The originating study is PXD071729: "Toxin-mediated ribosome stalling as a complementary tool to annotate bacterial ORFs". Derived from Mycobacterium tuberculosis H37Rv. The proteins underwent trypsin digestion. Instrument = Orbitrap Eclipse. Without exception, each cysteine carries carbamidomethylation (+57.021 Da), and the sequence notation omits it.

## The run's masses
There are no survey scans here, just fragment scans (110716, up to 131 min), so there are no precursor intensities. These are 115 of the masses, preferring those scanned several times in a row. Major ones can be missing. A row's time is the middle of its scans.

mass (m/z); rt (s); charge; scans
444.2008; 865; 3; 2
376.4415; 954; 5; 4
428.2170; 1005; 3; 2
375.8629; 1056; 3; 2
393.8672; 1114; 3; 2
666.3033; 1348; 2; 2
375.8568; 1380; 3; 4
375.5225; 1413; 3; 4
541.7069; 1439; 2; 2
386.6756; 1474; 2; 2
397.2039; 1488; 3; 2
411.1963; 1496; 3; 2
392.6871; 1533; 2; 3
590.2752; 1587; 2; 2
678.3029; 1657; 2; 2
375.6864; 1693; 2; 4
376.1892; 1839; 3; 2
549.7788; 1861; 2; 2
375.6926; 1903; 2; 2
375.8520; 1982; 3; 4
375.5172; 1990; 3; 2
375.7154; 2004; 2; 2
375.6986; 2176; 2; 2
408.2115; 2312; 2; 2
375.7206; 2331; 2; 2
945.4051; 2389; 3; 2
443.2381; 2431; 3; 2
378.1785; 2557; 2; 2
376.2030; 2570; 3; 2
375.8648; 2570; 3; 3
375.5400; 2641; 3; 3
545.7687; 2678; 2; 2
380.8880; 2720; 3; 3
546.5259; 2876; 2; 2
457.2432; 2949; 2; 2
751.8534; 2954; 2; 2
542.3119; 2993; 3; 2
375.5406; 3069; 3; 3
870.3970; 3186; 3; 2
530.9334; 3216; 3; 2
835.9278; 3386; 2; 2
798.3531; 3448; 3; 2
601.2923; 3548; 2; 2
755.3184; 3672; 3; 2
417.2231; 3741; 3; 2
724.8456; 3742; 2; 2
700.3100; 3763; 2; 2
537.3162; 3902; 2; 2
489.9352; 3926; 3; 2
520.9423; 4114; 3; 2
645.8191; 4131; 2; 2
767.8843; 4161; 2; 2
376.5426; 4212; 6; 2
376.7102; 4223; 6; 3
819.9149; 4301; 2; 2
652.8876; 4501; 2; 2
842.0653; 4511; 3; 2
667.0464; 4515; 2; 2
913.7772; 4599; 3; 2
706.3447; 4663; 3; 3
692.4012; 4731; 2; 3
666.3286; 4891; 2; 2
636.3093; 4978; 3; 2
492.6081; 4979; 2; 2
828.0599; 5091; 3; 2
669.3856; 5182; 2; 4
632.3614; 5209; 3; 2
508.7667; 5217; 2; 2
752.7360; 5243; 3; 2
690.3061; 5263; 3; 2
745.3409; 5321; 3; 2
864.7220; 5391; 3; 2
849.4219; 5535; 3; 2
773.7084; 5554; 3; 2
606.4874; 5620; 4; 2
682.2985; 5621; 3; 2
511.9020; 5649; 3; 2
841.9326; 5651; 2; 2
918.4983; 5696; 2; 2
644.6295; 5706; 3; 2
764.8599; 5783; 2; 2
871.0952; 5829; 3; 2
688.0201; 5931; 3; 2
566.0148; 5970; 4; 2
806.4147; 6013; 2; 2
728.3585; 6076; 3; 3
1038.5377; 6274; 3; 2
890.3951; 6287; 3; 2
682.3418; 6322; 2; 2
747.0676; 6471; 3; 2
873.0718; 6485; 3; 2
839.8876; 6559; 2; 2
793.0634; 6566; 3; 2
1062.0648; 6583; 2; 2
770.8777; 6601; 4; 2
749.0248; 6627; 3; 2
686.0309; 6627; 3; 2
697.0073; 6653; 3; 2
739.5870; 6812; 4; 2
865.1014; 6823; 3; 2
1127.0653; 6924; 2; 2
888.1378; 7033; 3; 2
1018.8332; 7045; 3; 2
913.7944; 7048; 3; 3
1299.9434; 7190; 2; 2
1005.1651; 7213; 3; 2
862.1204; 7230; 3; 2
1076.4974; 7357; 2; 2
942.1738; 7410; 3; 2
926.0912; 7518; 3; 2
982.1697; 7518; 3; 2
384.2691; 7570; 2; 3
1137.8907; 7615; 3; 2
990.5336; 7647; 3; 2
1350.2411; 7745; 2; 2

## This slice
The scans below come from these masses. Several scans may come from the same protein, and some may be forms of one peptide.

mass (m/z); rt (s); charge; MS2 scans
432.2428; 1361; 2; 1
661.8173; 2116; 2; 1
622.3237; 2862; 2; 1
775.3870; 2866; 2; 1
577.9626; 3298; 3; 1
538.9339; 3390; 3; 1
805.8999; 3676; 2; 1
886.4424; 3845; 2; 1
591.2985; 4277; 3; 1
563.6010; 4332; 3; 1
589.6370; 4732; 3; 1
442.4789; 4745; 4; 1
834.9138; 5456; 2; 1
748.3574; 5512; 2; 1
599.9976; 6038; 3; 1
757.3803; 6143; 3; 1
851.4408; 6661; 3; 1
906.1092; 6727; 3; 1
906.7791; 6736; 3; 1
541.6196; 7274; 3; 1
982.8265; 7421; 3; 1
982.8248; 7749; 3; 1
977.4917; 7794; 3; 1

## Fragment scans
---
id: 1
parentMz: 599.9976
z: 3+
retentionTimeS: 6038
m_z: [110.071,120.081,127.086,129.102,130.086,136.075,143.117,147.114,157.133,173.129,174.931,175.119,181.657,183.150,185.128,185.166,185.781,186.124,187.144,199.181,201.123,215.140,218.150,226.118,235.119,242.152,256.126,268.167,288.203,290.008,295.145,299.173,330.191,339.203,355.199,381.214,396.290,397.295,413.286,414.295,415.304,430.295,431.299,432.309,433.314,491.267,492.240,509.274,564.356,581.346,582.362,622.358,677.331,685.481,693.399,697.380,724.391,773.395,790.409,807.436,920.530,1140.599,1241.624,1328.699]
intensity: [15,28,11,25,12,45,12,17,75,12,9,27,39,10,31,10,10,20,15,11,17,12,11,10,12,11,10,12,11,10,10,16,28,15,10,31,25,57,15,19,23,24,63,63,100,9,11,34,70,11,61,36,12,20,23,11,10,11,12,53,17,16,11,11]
Fragment annotation: 147.114: y1 +K | 218.150: y2 +A | 381.214: y3 +Y | 509.274: y4 +Q | 622.358: y5 +L | 693.399: y6 +A | 807.436: y7 +N | 920.530: y8 +L | 1140.599: y10 +GY | 1328.699: y12 +ST | 185.128: b2 +AI | 129.102: y1-18 | 130.086: y1-17 | 201.123: y2-17 | 492.240: y4-17 | 790.409: y7-17 | 339.203: b4-18 | 697.380: b8-18 | 157.133: a2 | 299.173: LNA internal | 136.075: immonium Y
Best candidate: AIATLSTGYLNALQYAK (confidence 0.99)
From: Broad-specificity linear acyl-CoA dehydrogenase FadE5 (fadE5, O53666)

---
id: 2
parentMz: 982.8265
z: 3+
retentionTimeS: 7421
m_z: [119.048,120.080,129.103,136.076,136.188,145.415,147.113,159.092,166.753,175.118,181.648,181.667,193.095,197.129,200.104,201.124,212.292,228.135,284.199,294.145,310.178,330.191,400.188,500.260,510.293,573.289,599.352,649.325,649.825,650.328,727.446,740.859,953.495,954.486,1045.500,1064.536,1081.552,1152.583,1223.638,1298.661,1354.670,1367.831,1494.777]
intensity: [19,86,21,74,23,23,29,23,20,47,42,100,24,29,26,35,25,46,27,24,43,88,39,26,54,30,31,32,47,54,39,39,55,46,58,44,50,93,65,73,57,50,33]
Fragment annotation: 147.113: y1 +K | 310.178: y2 +Y | 510.293: y4 +SL | 953.495: y8 | 1081.552: y9 +Q | 1152.583: y10 +A | 1223.638: y11 +A | 1354.670: y12 +M | 1045.500: b11 | 129.103: y1-18 | 1064.536: y9-17 | 136.076: immonium Y
Best candidate: ALTDVQGM[Oxidation]AAALTGYLMAAQQDVTSLYK (confidence 0.90)
From: Broad-specificity linear acyl-CoA dehydrogenase FadE5 (fadE5, O53666)

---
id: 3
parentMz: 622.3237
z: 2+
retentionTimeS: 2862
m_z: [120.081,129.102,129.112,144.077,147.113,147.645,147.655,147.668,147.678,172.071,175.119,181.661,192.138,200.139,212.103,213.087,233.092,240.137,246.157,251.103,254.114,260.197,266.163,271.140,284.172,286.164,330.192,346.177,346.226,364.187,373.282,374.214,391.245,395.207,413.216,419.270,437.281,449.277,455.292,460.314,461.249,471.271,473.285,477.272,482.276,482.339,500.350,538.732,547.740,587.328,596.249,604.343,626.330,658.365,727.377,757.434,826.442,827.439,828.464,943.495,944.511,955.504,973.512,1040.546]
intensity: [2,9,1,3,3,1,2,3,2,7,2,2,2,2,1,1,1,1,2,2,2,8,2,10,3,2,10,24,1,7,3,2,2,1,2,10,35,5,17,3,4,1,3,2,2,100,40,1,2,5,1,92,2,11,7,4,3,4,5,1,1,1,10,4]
Fragment annotation: 147.113: y1 +K | 284.172: y2 +H | 413.216: y3 +E | 626.330: y5 +NV | 727.377: y6 +T | 364.187: y6^2+ | 826.442: y7 +V | 973.512: y8 +F | 172.071: b2 +NG | 271.140: b3 +V | 129.102: y1-18 | 266.163: y2-18 | 395.207: y3-18 | 955.504: y8-18 | 254.114: b3-17 | 144.077: a2 | 120.081: immonium F
Best candidate: NGVFVTNVEHK (confidence 0.90)
From: Broad-specificity linear acyl-CoA dehydrogenase FadE5 (fadE5, O53666)

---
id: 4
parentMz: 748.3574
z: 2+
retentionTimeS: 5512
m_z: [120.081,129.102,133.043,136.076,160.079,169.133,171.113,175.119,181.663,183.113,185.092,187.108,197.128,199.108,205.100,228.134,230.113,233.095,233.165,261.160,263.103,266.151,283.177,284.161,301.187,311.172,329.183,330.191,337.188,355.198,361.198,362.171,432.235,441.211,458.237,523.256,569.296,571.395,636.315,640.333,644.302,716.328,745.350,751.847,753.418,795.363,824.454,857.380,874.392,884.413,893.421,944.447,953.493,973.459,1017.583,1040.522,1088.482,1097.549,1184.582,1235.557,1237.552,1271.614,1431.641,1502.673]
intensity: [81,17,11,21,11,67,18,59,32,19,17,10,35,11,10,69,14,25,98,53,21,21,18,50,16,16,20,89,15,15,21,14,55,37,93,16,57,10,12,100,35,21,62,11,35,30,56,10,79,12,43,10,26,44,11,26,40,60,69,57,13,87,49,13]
Fragment annotation: 175.119: y1 +R | 458.237: y4 +PGE | 644.302: y6 +GE | 745.350: y7 +T | 874.392: y8 +E | 973.459: y9 +V | 1088.482: y10 +D | 1235.557: y11 +F | 261.160: b2 +FL | 523.256: b4 +FD | 441.211: y4-17 | 233.165: a2 | 362.171: FDV internal | 120.081: immonium F
Best candidate: FLFDVETGEPGER (confidence 0.99)
From: Broad-specificity linear acyl-CoA dehydrogenase FadE5 (fadE5, O53666)
Likely also present: AGVMTPVSACSSGSEAIAHAWR, 3+, precursor 749.02. Ions: 228.134: b3 | 361.198: y2 | 432.235: y3 | 569.296: y4 | 640.333: y5 | 753.418: y6 | 824.454: y7 | 953.493: y8 | 1097.549: y10 | 1184.582: y11 | 1271.614: y12 | 1431.641: y13 | 1502.673: y14

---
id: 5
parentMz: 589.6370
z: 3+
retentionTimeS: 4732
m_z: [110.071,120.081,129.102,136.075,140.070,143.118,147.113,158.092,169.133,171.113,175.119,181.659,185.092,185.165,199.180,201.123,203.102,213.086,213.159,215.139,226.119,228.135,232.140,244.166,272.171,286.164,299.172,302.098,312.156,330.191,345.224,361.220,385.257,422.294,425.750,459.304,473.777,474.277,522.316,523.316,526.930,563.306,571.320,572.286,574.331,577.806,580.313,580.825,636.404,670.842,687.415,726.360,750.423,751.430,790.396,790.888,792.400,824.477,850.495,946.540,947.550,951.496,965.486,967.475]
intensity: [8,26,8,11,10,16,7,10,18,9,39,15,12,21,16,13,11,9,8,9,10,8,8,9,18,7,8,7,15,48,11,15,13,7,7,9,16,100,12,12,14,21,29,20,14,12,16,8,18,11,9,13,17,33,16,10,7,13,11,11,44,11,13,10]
Fragment annotation: 175.119: y1 +R | 459.304: y4 +GVK | 574.331: y5 +D | 687.415: y6 +I | 824.477: y7 +H | 577.806: y10^2+ +GSW | 670.842: y12^2+ +AD | 171.113: b2 +AV | 299.172: b3 +Q | 158.092: y1-17 | 385.257: y3-17 | 726.360: y13-17^2+ | 143.118: a2 | 110.071: immonium H
Best candidate: AVQQADGSWHIDGVKR (confidence 0.99)
From: Broad-specificity linear acyl-CoA dehydrogenase FadE5 (fadE5, O53666)

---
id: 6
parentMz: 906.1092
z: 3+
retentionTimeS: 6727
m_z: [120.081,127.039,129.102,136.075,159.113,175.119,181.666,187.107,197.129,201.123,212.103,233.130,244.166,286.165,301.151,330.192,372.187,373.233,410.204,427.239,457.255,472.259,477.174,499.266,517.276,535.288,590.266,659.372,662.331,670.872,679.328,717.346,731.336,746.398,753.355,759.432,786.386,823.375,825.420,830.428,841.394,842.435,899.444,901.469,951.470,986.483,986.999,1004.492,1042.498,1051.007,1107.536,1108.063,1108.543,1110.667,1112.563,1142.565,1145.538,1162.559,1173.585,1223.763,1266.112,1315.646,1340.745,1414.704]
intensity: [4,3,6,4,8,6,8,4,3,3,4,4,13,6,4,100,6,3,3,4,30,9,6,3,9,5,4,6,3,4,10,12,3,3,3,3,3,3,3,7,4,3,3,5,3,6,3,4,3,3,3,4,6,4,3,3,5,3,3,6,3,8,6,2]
Fragment annotation: 244.166: y2 +PK | 472.259: y4 +PM | 717.346: y7 +GGM | 830.428: y8 +L | 901.469: y9 +A | 1145.538: y11 +DE | 1315.646: y13 +GI | 1414.704: y14 +V | 986.483: y19^2+ | 1051.007: y20^2+ +E | 1107.536: y21^2+ +L | 187.107: b2 +SV | 301.151: b3 +N | 372.187: b4 +A | 786.386: b15^2+ | 129.102: y1-18 | 1042.498: y20-17^2+ | 899.444: b17-18^2+ | 1162.559: b23-18^2+ | 159.113: a2
Best candidate: SVNAMLEAGWDKVGIDEALGGMPMPK (confidence 0.99)
From: Broad-specificity linear acyl-CoA dehydrogenase FadE5 (fadE5, O53666)

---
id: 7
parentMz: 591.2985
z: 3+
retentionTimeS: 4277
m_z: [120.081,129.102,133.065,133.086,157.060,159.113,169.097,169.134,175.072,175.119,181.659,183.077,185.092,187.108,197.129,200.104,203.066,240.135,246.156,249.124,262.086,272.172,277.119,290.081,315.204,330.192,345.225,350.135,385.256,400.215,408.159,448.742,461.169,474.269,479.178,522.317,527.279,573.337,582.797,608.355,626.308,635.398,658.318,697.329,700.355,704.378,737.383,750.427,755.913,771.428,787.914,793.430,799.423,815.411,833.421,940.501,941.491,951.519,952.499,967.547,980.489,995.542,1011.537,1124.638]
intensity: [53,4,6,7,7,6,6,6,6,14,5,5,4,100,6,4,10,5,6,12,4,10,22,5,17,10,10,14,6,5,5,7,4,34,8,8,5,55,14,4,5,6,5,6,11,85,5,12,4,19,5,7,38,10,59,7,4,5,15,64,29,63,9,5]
Fragment annotation: 315.204: y3 +PAK | 608.355: y6 +HGV | 793.430: y8 +GQ | 940.501: y9 +F | 1011.537: y10 +A | 1124.638: y11 +L | 187.108: b2 +VS | 129.102: y1-18 | 169.097: b2-18 | 240.135: b3-18 | 159.113: a2 | 120.081: immonium F
Best candidate: VSATCELAFGQHGVPAK (confidence 0.90)
From: Broad-specificity linear acyl-CoA dehydrogenase FadE5 (fadE5, O53666)
Likely also present: SDFEMVEVAR, 2+, precursor 591.78. Ions: 175.119: y1 | 203.066: b2 | 246.156: y2 | 345.225: y3 | 350.135: b3 | 474.269: y4 | 479.178: b4 | 573.337: y5 | 704.378: y6 | 833.421: y7 | 980.489: y8

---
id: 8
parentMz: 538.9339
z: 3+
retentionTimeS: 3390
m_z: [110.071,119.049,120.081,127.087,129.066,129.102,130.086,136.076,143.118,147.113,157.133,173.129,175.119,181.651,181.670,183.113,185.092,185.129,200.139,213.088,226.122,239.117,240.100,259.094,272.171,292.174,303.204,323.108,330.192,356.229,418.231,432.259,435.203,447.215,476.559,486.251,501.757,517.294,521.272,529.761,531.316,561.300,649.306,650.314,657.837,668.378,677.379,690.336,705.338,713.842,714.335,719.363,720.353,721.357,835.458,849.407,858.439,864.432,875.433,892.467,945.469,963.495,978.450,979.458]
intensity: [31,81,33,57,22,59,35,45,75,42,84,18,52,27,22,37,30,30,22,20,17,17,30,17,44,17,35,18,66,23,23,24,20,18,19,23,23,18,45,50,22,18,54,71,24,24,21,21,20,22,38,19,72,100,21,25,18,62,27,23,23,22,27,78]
Fragment annotation: 147.113: y1 +K | 303.204: y3 +GV | 418.231: y4 +D | 531.316: y5 +I | 668.378: y6 +H | 858.439: y7 +W[Trp->Kynurenin] | 945.469: y8 +S | 501.757: y9^2+ +G | 129.102: y1-18 | 130.086: y1-17 | 650.314: y12-17^2+ | 713.842: y13-18^2+ | 714.335: y13-17^2+ | 143.118: a2 | 110.071: immonium H
Best candidate: AVQQADGSW[Trp->Kynurenin]HIDGVK (confidence 0.90)
From: Broad-specificity linear acyl-CoA dehydrogenase FadE5 (fadE5, O53666)

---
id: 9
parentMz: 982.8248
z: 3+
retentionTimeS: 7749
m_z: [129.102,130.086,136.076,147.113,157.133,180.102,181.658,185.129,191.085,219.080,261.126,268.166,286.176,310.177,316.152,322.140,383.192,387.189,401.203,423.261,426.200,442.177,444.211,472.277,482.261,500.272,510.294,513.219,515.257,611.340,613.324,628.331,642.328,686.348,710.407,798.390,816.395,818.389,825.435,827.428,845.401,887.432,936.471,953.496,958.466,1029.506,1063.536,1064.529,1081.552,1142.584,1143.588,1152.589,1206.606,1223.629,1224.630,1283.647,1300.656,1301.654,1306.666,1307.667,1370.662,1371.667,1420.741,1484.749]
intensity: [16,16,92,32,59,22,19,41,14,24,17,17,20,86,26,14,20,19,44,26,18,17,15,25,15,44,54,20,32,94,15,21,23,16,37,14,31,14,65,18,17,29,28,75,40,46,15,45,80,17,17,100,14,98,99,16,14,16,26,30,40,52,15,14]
The same precursor as scan 2, but 5 min later. A modification may sit on another residue here, which would move the fragments between the two sites. Shared peaks include that scan's y1, y2, y4, y8, y9, y10 and y11.
Fragment annotation: 147.113: y1 +K | 310.177: y2 +Y | 423.261: y3 +L | 510.294: y4 +S | 611.340: y5 +T | 710.407: y6 +V | 825.435: y7 +D | 953.496: y8 +Q | 1081.552: y9 +Q | 1152.589: y10 +A | 1223.629: y11 +A | 1370.662: y12 +M[Oxidation] | 185.129: b2 +AL | 286.176: b3 +T | 401.203: b4 +D | 500.272: b5 +V | 628.331: b6 +Q | 816.395: b8 +GM | 887.432: b9 +A | 958.466: b10 +A | 1029.506: b11 +A | 1142.584: b12 +L | 1300.656: b14 +TG | 129.102: y1-18 | 130.086: y1-17 | 936.471: y8-17 | 1063.536: y9-18 | 1064.529: y9-17 | 1206.606: y11-17 | 1306.666: y12-64 | 268.166: b3-18 | 383.192: b4-18 | 482.261: b5-18 | 798.390: b8-18 | 157.133: a2 | 472.277: a5 | 191.085: M[Oxidation]A-28 internal | 219.080: M[Oxidation]A internal | 261.126: LM[Oxidation] internal | 316.152: TDV internal | 322.140: TGY internal | 444.211: TDVQ internal | 136.076: immonium Y | 1143.588: b12 13C | 1224.630: y11 13C | 1301.654: b14 13C | 1307.667: y12-64 13C | 1371.667: y12 13C
Best candidate: ALTDVQGMAAALTGYLM[Oxidation]AAQQDVTSLYK (confidence 0.99)
From: Broad-specificity linear acyl-CoA dehydrogenase FadE5 (fadE5, O53666)

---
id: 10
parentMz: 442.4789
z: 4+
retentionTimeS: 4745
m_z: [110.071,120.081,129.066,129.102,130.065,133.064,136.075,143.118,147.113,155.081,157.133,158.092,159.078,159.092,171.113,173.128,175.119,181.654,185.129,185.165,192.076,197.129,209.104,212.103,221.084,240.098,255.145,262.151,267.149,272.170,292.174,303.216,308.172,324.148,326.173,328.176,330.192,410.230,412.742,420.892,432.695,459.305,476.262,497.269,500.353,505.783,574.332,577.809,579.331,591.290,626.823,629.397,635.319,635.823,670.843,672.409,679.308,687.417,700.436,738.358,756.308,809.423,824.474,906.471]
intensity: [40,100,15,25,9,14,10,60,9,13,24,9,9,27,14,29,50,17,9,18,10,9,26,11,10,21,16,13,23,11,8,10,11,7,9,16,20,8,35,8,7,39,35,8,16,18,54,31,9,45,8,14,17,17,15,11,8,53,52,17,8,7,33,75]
Same neutral mass as scan 5, in a different charge state and at about the same time. Recurring here: scan 5's b2, y1, y4, y5, y6, y7, y10^2+ and y12^2+.
Fragment annotation: 175.119: y1 +R | 303.216: y2 +K | 459.305: y4 +GV | 574.332: y5 +D | 687.417: y6 +I | 824.474: y7 +H | 412.742: y7^2+ | 505.783: y8^2+ +W | 577.809: y10^2+ +GS | 635.319: y11^2+ +D | 670.843: y12^2+ +A | 171.113: b2 +AV | 158.092: y1-17 | 497.269: y8-17^2+ | 143.118: a2 | 110.071: immonium H | 159.092: immonium W | 635.823: y11^2+ 13C
Best candidate: AVQQADGSWHIDGVKR (confidence 0.99)
From: Broad-specificity linear acyl-CoA dehydrogenase FadE5 (fadE5, O53666)

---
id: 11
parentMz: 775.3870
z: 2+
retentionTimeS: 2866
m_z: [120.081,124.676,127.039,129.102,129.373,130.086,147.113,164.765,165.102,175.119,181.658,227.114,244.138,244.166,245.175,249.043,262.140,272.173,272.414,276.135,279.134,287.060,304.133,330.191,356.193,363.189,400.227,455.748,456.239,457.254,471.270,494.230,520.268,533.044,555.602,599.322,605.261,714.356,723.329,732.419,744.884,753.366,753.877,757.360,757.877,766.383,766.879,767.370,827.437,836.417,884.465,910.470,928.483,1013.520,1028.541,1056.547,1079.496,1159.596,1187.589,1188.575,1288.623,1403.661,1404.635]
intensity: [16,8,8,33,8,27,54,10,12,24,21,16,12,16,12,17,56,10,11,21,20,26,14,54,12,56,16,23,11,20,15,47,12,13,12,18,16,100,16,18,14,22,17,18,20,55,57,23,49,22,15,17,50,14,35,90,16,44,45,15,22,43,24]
Fragment annotation: 147.113: y1 +K | 262.140: y2 +D | 363.189: y3 +T | 494.230: y4 +M | 723.329: y6 +TQ | 836.417: y7 +L | 1079.496: y10 +GAD | 244.138: b2 +SR | 471.270: b4 +VQ | 599.322: b6 +GA | 714.356: b7 +D | 827.437: b8 +L | 928.483: b9 +T | 1056.547: b10 +Q | 1187.589: b11 +M | 1288.623: b12 +T | 1403.661: b13 +D | 129.102: y1-18 | 130.086: y1-17 | 605.261: y5-17 | 227.114: b2-17 | 910.470: b9-18 | 455.748: b9-18^2+ | 456.239: b9-17^2+ | 520.268: b10-17^2+ | 1159.596: a11 | 766.383: p-18^2+ | 766.879: p-17^2+ | 356.193: VQGA internal
Best candidate: SRVQGADLTQMTDK (confidence 0.99)
From: Broad-specificity linear acyl-CoA dehydrogenase FadE5 (fadE5, O53666)

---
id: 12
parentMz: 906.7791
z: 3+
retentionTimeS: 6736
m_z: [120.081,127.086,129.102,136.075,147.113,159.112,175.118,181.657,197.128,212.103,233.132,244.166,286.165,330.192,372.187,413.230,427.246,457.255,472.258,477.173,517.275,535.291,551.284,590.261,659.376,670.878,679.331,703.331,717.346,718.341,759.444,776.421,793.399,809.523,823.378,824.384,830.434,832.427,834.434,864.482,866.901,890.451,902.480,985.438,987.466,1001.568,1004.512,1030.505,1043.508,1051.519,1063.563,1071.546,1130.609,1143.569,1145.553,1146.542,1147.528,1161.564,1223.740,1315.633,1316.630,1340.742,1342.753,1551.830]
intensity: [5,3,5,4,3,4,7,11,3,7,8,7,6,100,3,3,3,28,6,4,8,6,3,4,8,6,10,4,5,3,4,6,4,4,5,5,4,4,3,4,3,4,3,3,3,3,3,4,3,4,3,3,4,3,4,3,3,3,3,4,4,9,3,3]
Fragment annotation: 147.113: y1 +K | 244.166: y2 +P | 472.258: y4 +PM | 717.346: y7 +GGM | 830.434: y8 +L | 1030.505: y10 +EA | 1145.553: y11 +D | 1315.633: y13 +GI | 372.187: b4 | 129.102: y1-18 | 159.112: a2 | 1316.630: y13 13C
Best candidate: SVNAMLEAGWDKVGIDEALGGMPMPK at M+2 (confidence 0.90)
From: Broad-specificity linear acyl-CoA dehydrogenase FadE5 (fadE5, O53666)

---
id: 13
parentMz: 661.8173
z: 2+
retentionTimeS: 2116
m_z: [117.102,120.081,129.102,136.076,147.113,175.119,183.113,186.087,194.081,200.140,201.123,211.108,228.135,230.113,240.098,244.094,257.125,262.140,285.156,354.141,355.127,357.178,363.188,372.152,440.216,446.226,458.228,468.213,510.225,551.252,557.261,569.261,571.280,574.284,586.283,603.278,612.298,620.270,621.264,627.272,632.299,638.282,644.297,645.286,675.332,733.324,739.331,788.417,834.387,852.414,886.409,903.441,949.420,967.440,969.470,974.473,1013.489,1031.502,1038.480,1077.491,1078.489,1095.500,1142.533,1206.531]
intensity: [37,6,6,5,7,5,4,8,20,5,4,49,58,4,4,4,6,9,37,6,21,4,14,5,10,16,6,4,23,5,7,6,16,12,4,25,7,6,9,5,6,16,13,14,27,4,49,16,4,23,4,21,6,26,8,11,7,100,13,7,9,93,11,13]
Against scan 11, this peptide measures about 227.14 Da lighter. Recurring here: scan 11's y1, y2 and y3.
Fragment annotation: 147.113: y1 +K | 262.140: y2 +D | 363.188: y3 +T | 510.225: y4 +M[Oxidation] | 638.282: y5 +Q | 739.331: y6 +T | 852.414: y7 +L | 967.440: y8 +D | 1038.480: y9 +A | 1095.500: y10 +G | 228.135: b2 +VQ | 285.156: b3 +G | 129.102: y1-18 | 446.226: y4-64 | 574.284: y5-64 | 620.270: y5-18 | 675.332: y6-64 | 788.417: y7-64 | 903.441: y8-64 | 1031.502: y10-64 | 1077.491: y10-18 | 1206.531: y11-17 | 603.278: y11-18^2+ | 211.108: b2-17 | 200.140: a2 | 186.087: QG internal | 230.113: TQ internal | 244.094: GAD internal | 257.125: QGA internal | 357.178: GADL internal | 372.152: QGAD internal | 458.228: DLTQ internal
Best candidate: VQGADLTQM[Oxidation]TDK (confidence 0.99)
From: Broad-specificity linear acyl-CoA dehydrogenase FadE5 (fadE5, O53666)

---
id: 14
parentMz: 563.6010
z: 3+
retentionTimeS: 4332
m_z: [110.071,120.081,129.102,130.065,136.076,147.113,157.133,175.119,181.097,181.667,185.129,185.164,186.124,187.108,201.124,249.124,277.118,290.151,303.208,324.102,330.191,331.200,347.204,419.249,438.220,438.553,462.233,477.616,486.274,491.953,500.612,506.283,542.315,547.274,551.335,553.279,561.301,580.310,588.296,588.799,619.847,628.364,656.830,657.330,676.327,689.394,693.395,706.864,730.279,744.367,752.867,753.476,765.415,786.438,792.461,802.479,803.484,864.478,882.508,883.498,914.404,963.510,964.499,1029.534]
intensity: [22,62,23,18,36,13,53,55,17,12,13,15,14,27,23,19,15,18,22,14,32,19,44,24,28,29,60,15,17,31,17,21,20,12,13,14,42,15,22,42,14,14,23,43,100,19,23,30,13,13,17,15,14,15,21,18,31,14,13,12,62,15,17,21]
Fragment annotation: 175.119: y1 +R | 347.204: y3 +TA | 462.233: y4 +D | 561.301: y5 +V | 676.327: y6 +D | 185.129: b2 +AL | 914.404: b9 | 157.133: a2 | 110.071: immonium H | 120.081: immonium F
Best candidate: ALGHGEFSDVDVDTAR (confidence 0.90)
From: Broad-specificity linear acyl-CoA dehydrogenase FadE5 (fadE5, O53666)

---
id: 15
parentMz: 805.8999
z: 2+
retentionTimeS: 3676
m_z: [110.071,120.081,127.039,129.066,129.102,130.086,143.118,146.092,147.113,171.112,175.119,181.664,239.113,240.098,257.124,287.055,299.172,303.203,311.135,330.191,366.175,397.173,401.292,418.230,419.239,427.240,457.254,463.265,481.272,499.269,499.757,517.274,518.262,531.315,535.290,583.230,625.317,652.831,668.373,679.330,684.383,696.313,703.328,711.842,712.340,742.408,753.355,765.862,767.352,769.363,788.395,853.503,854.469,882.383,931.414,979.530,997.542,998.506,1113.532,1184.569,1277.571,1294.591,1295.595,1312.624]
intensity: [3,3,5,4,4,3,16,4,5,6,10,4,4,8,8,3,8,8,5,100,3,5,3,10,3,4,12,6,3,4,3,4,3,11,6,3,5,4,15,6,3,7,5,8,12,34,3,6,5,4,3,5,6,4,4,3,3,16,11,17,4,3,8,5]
Compared with scan 8, the neutral mass is about 3.99 Da lighter. Shared peaks include that scan's y1, y3, y4, y5 and y6. Shifted by that mass, divided by the ion's charge: scan 8's y9^2+ to 499.757.
Fragment annotation: 147.113: y1 +K | 303.203: y3 +GV | 418.230: y4 +D | 531.315: y5 +I | 668.373: y6 +H | 998.506: y9 +GSW | 499.757: y9^2+ | 1113.532: y10 +D | 1184.569: y11 +A | 1312.624: y12 +Q | 171.112: b2 +AV | 299.172: b3 +Q | 129.102: y1-18 | 130.086: y1-17 | 1295.595: y12-17 | 711.842: y13-18^2+ | 712.340: y13-17^2+ | 143.118: a2 | 366.175: HID internal | 110.071: immonium H
Best candidate: AVQQADGSWHIDGVK (confidence 0.99)
From: Broad-specificity linear acyl-CoA dehydrogenase FadE5 (fadE5, O53666)

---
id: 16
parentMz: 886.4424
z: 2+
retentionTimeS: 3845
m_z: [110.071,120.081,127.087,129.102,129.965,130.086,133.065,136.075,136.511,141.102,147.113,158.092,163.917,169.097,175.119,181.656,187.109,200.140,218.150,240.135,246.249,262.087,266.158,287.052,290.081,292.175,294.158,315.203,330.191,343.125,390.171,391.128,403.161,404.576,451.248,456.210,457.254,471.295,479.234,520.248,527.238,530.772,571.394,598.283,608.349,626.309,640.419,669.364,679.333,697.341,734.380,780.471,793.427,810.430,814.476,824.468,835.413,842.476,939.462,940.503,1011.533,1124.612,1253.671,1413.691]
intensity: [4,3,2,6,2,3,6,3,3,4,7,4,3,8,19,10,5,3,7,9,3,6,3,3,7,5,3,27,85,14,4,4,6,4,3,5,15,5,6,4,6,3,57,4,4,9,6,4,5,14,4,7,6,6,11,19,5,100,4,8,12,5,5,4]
Same neutral mass as scan 7, in a different charge state, but 7 min earlier. Shared peaks include that scan's b2, y3, y6, y8, y9 and y10.
Fragment annotation: 147.113: y1 +K | 218.150: y2 +A | 315.203: y3 +P | 471.295: y5 +GV | 608.349: y6 +H | 793.427: y8 +GQ | 940.503: y9 +F | 1011.533: y10 +A | 1124.612: y11 +L | 1253.671: y12 +E | 1413.691: y13 +C | 187.109: b2 +VS | 129.102: y1-18 | 130.086: y1-17 | 200.140: y2-18 | 169.097: b2-18 | 240.135: b3-18 | 110.071: immonium H | 120.081: immonium F
Best candidate: VSATCELAFGQHGVPAK (confidence 0.99)
From: Broad-specificity linear acyl-CoA dehydrogenase FadE5 (fadE5, O53666)

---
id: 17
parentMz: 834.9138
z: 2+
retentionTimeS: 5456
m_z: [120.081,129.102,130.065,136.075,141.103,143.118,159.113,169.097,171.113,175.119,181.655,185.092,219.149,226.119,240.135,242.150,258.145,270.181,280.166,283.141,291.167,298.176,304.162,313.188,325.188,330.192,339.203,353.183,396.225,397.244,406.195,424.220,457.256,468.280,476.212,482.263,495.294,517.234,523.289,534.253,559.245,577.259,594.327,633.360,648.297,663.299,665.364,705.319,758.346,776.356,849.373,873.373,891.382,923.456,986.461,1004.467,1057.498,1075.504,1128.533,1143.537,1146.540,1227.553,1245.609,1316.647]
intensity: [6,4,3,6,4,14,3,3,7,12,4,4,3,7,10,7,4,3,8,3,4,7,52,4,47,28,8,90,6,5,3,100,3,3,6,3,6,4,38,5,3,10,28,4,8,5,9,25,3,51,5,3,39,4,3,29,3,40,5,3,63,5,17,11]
Fragment annotation: 175.119: y1 +R | 304.162: y2 +E | 476.212: y4 +GD | 577.259: y5 +T | 648.297: y6 +A | 705.319: y7 +G | 776.356: y8 +A | 891.382: y9 +D | 1004.467: y10 +L | 1075.504: y11 +A | 1146.540: y12 +A | 1245.609: y13 +V | 1316.647: y14 +A | 353.183: b4 | 424.220: b5 +A | 523.289: b6 +V | 594.327: b7 +A | 665.364: b8 +A | 559.245: y5-18 | 758.346: y8-18 | 873.373: y9-18 | 986.461: y10-18 | 1057.498: y11-18 | 1128.533: y12-18 | 226.119: a3 | 325.188: a4 | 396.225: a5 | 495.294: a6 | 242.150: AAV internal | 270.181: VAV internal | 313.188: AAVA internal
Best candidate: [Gln->pyro-Glu]-QAAVAVAALDAGATGDER (confidence 0.99)
From: Broad-specificity linear acyl-CoA dehydrogenase FadE5 (fadE5, O53666)
Likely also present: GISVVAPAGGAYSM[Oxidation]YTNWEQDGSK, 3+, precursor 835.38. Ions: 171.113: b2 | 258.145: b3 | 291.167: y3 | 406.195: y4 | 534.253: y5 | 663.299: y6 | 849.373: y7

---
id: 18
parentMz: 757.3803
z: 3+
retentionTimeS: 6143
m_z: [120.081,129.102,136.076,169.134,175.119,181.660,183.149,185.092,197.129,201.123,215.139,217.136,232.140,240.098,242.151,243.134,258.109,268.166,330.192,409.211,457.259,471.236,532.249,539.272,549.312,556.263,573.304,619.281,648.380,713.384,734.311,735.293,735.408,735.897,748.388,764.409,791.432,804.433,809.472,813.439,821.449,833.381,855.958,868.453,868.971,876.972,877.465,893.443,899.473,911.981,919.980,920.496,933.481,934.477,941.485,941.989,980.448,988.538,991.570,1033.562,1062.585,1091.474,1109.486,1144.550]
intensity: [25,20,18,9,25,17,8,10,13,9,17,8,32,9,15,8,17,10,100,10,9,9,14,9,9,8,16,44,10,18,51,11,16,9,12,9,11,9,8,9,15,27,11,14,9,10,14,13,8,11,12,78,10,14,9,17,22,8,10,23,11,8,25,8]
Fragment annotation: 175.119: y1 +R | 232.140: y2 +G | 532.249: y6 | 619.281: y7 +S | 734.311: y8 +D | 833.381: y9 +V | 980.448: y10 +F | 1109.486: y11 +E | 549.312: b6 | 648.380: b7 +V | 735.408: b8 +S | 920.496: b10 +GQ | 1033.562: b11 +I | 1091.474: y11-18 | 129.102: a2 | 240.098: QE-18 internal | 242.151: QI internal | 258.109: QE internal | 120.081: immonium F
Best candidate: GVALAHVSGQIQEFVDSGAGN[Deamidated]GR (confidence 0.95)
From: Broad-specificity linear acyl-CoA dehydrogenase FadE5 (fadE5, O53666)

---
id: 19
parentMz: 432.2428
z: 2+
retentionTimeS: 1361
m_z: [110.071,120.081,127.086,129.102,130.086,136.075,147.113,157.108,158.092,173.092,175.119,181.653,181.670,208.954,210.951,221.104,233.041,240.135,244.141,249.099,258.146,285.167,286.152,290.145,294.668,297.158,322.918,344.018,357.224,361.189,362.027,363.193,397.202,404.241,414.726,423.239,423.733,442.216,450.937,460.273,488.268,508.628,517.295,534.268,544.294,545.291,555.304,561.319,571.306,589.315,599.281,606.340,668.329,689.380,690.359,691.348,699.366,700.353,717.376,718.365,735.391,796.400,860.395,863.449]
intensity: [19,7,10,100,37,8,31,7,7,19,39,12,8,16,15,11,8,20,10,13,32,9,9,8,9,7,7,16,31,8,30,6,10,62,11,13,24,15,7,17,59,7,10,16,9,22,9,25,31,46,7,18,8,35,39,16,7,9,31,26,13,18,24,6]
Fragment annotation: 147.113: y1 +K | 244.141: b2 +RS | 357.224: b3 +L | 488.268: b4 +M | 589.315: b5 +T | 717.376: b6 +Q | 129.102: y1-18 | 130.086: y1-17 | 258.146: y2-17 | 690.359: y6-17 | 571.306: b5-18 | 286.152: b5-18^2+ | 699.366: b6-18 | 700.353: b6-17 | 460.273: a4 | 561.319: a5 | 689.380: a6 | 423.239: p-18^2+ | 423.733: p-17^2+
Best candidate: RSLMTQK (confidence 0.99)
From: Broad-specificity linear acyl-CoA dehydrogenase FadE5 (fadE5, O53666)

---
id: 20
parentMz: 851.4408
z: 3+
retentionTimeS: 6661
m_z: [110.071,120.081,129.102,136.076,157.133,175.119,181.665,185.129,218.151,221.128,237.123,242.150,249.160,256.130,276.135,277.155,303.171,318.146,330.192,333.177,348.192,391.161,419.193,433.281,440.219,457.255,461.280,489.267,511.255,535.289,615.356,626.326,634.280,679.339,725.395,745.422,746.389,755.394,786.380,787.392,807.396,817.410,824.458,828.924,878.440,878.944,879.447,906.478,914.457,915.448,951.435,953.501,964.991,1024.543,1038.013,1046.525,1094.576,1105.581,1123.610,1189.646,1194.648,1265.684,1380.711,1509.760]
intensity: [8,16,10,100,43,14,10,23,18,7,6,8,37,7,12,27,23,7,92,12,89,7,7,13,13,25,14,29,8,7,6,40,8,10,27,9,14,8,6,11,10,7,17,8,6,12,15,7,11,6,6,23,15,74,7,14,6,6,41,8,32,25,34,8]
Fragment annotation: 218.151: y2 +AK | 333.177: y3 +D | 489.267: y5 +GV | 626.326: y6 +H | 824.458: y8 +VV | 953.501: y9 +E | 1024.543: y10 +A | 1123.610: y11 +V | 1194.648: y12 +A | 1265.684: y13 +A | 1380.711: y14 +D | 878.944: y17^2+ +TFQ | 914.457: y18^2+ +A | 964.991: y19^2+ +T | 1046.525: y20^2+ +Y | 185.129: b2 +AL | 348.192: b3 +Y | 461.280: b4 +L | 129.102: y1-18 | 1038.013: y20-17^2+ | 157.133: a2 | 433.281: a4 | 242.150: AAV internal | 249.160: LY-28 internal | 276.135: FQ internal | 277.155: LY internal | 391.161: FQD internal | 440.219: YLY internal | 110.071: immonium H | 120.081: immonium F | 136.076: immonium Y | 879.447: y17^2+ 13C
Best candidate: ALYLYTATFQDAAVAEVVHGVDAK (confidence 0.99)
From: Broad-specificity linear acyl-CoA dehydrogenase FadE5 (fadE5, O53666)

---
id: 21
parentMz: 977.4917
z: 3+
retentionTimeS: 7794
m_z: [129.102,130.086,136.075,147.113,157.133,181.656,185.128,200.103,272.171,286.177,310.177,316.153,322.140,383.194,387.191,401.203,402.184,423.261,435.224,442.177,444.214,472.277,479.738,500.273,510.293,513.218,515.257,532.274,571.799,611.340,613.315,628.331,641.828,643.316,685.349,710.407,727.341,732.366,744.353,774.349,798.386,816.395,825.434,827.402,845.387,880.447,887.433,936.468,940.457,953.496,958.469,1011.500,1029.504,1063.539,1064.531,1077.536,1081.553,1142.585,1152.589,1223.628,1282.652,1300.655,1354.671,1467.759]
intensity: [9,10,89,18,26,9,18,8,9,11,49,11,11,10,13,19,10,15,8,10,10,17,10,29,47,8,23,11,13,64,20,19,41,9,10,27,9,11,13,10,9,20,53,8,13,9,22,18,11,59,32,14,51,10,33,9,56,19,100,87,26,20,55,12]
Relative to scan 9, this peptide measures about 16.00 Da lighter. Shared peaks include that scan's y4, y5, y6, y7, y8, y9, y10 and y11. Shifted by that mass: that scan's y12 to 1354.671.
Fragment annotation: 147.113: y1 +K | 310.177: y2 +Y | 423.261: y3 +L | 510.293: y4 +S | 611.340: y5 +T | 710.407: y6 +V | 825.434: y7 +D | 953.496: y8 +Q | 1081.553: y9 +Q | 1152.589: y10 +A | 1223.628: y11 +A | 1354.671: y12 +M | 1467.759: y13 +L | 185.128: b2 +AL | 286.177: b3 +T | 401.203: b4 +D | 500.273: b5 +V | 628.331: b6 +Q | 685.349: b7 +G | 816.395: b8 +M | 887.433: b9 +A | 958.469: b10 +A | 1029.504: b11 +A | 1142.585: b12 +L | 1300.655: b14 +TG | 129.102: y1-18 | 130.086: y1-17 | 936.468: y8-17 | 1063.539: y9-18 | 1064.531: y9-17 | 532.274: y9-18^2+ | 383.194: b4-18 | 798.386: b8-18 | 940.457: b10-18 | 1011.500: b11-18 | 1282.652: b14-18 | 157.133: a2 | 472.277: a5 | 200.103: AQ internal | 316.153: TDV internal | 322.140: TGY internal | 402.184: MAAQ internal | 435.224: LTGY internal | 136.075: immonium Y
Best candidate: ALTDVQGMAAALTGYLMAAQQDVTSLYK (confidence 0.99)
From: Broad-specificity linear acyl-CoA dehydrogenase FadE5 (fadE5, O53666)

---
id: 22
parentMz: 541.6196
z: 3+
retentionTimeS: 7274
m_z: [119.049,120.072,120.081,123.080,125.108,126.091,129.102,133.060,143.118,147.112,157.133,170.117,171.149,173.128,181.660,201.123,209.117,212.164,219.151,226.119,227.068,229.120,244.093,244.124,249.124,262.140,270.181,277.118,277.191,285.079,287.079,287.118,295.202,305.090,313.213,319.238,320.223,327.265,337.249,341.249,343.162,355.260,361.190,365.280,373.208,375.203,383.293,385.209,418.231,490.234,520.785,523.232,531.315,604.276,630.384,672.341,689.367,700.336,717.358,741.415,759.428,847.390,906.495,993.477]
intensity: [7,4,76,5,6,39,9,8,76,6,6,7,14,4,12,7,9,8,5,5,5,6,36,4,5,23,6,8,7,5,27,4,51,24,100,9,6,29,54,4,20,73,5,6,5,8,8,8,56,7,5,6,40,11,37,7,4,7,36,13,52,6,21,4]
Fragment annotation: 147.112: y1 +K | 262.140: y2 +D | 418.231: y4 +GV | 531.315: y5 +L | 630.384: y6 +V | 759.428: y7 +E | 906.495: y8 +F | 244.093: b2 +DQ | 343.162: b3 +V | 490.234: b4 +F | 604.276: b5 +N | 717.358: b6 +L | 993.477: b8 +FE | 129.102: y1-18 | 741.415: y7-18 | 227.068: b2-17 | 700.336: b6-17 | 689.367: a6 | 270.181: VLG internal | 361.190: VFN internal | 375.203: QVF internal | 385.209: LGVD internal | 120.081: immonium F
Best candidate: DQVFNLFEVLGVDK (confidence 0.99)
From: Broad-specificity linear acyl-CoA dehydrogenase FadE5 (fadE5, O53666)

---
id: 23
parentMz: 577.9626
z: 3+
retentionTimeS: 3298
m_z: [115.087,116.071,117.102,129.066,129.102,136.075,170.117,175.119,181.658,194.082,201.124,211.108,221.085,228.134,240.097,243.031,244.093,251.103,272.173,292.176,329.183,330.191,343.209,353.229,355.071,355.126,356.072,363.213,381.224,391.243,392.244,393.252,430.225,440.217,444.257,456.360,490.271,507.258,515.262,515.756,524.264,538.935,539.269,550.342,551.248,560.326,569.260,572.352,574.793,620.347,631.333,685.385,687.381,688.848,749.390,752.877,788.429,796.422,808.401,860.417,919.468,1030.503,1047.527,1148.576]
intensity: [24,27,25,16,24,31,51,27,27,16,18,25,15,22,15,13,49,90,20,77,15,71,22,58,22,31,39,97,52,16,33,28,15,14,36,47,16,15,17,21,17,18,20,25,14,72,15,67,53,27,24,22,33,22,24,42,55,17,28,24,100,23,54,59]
Against scan 13, the neutral mass is about 409.25 Da heavier. Shared peaks include that scan's b2. Moved by the same mass: that scan's y4 to 919.468 (y8 here), y5 to 1047.527 (y9 here), y6 to 1148.576 (y10 here).
Fragment annotation: 175.119: y1 +R | 272.173: y2 +P | 343.209: y3 +A | 444.257: y4 +T | 572.352: y5 +K | 687.381: y6 +D | 788.429: y7 +T | 919.468: y8 +M | 1047.527: y9 +Q | 524.264: y9^2+ | 1148.576: y10 +T | 574.793: y10^2+ | 631.333: y11^2+ +L | 688.848: y12^2+ +D | 752.877: y14^2+ +GA | 228.134: b2 +VQ | 1030.503: y9-17 | 515.262: y9-18^2+ | 515.756: y9-17^2+ | 211.108: b2-17 | 244.093: GAD internal
Best candidate: VQGADLTQMTDKTAPR (confidence 0.99)
From: Broad-specificity linear acyl-CoA dehydrogenase FadE5 (fadE5, O53666)

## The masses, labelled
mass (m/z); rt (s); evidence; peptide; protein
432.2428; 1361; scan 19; RSLMTQK; fadE5
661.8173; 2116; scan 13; VQGADLTQM[Oxidation]TDK; fadE5
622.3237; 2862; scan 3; NGVFVTNVEHK; fadE5
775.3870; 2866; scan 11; SRVQGADLTQMTDK; fadE5
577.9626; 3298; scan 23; VQGADLTQMTDKTAPR; fadE5
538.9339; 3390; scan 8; AVQQADGSW[Trp->Kynurenin]HIDGVK; fadE5
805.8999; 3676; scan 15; AVQQADGSWHIDGVK; fadE5
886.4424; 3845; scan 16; VSATCELAFGQHGVPAK; fadE5
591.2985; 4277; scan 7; VSATCELAFGQHGVPAK; fadE5
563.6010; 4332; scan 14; ALGHGEFSDVDVDTAR; fadE5
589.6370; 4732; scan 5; AVQQADGSWHIDGVKR; fadE5
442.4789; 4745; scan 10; AVQQADGSWHIDGVKR; fadE5
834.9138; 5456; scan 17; [Gln->pyro-Glu]-QAAVAVAALDAGATGDER; fadE5
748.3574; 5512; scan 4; FLFDVETGEPGER; fadE5
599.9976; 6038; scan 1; AIATLSTGYLNALQYAK; fadE5
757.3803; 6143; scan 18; GVALAHVSGQIQEFVDSGAGN[Deamidated]GR; fadE5
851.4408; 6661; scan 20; ALYLYTATFQDAAVAEVVHGVDAK; fadE5
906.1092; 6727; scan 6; SVNAMLEAGWDKVGIDEALGGMPMPK; fadE5
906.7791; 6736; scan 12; SVNAMLEAGWDKVGIDEALGGMPMPK at M+2; fadE5
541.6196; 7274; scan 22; DQVFNLFEVLGVDK; fadE5
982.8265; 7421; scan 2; ALTDVQGM[Oxidation]AAALTGYLMAAQQDVTSLYK; fadE5
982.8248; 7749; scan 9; ALTDVQGMAAALTGYLM[Oxidation]AAQQDVTSLYK; fadE5
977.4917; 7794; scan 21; ALTDVQGMAAALTGYLMAAQQDVTSLYK; fadE5

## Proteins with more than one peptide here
- Scans 1, 2, 3, 4, 5, 6, 7, 8, 9, 10, 11, 12, 13, 14, 15, 16, 17, 18, 19, 20, 21, 22 and 23: 17 peptides of Broad-specificity linear acyl-CoA dehydrogenase FadE5 (fadE5, O53666). These scans cover residues 10-39, 83-108, 180-195, 235-258, 263-279, 308-342, 353-359, 367-390, 467-489, 500-527 and 551-568 of its 611 residues.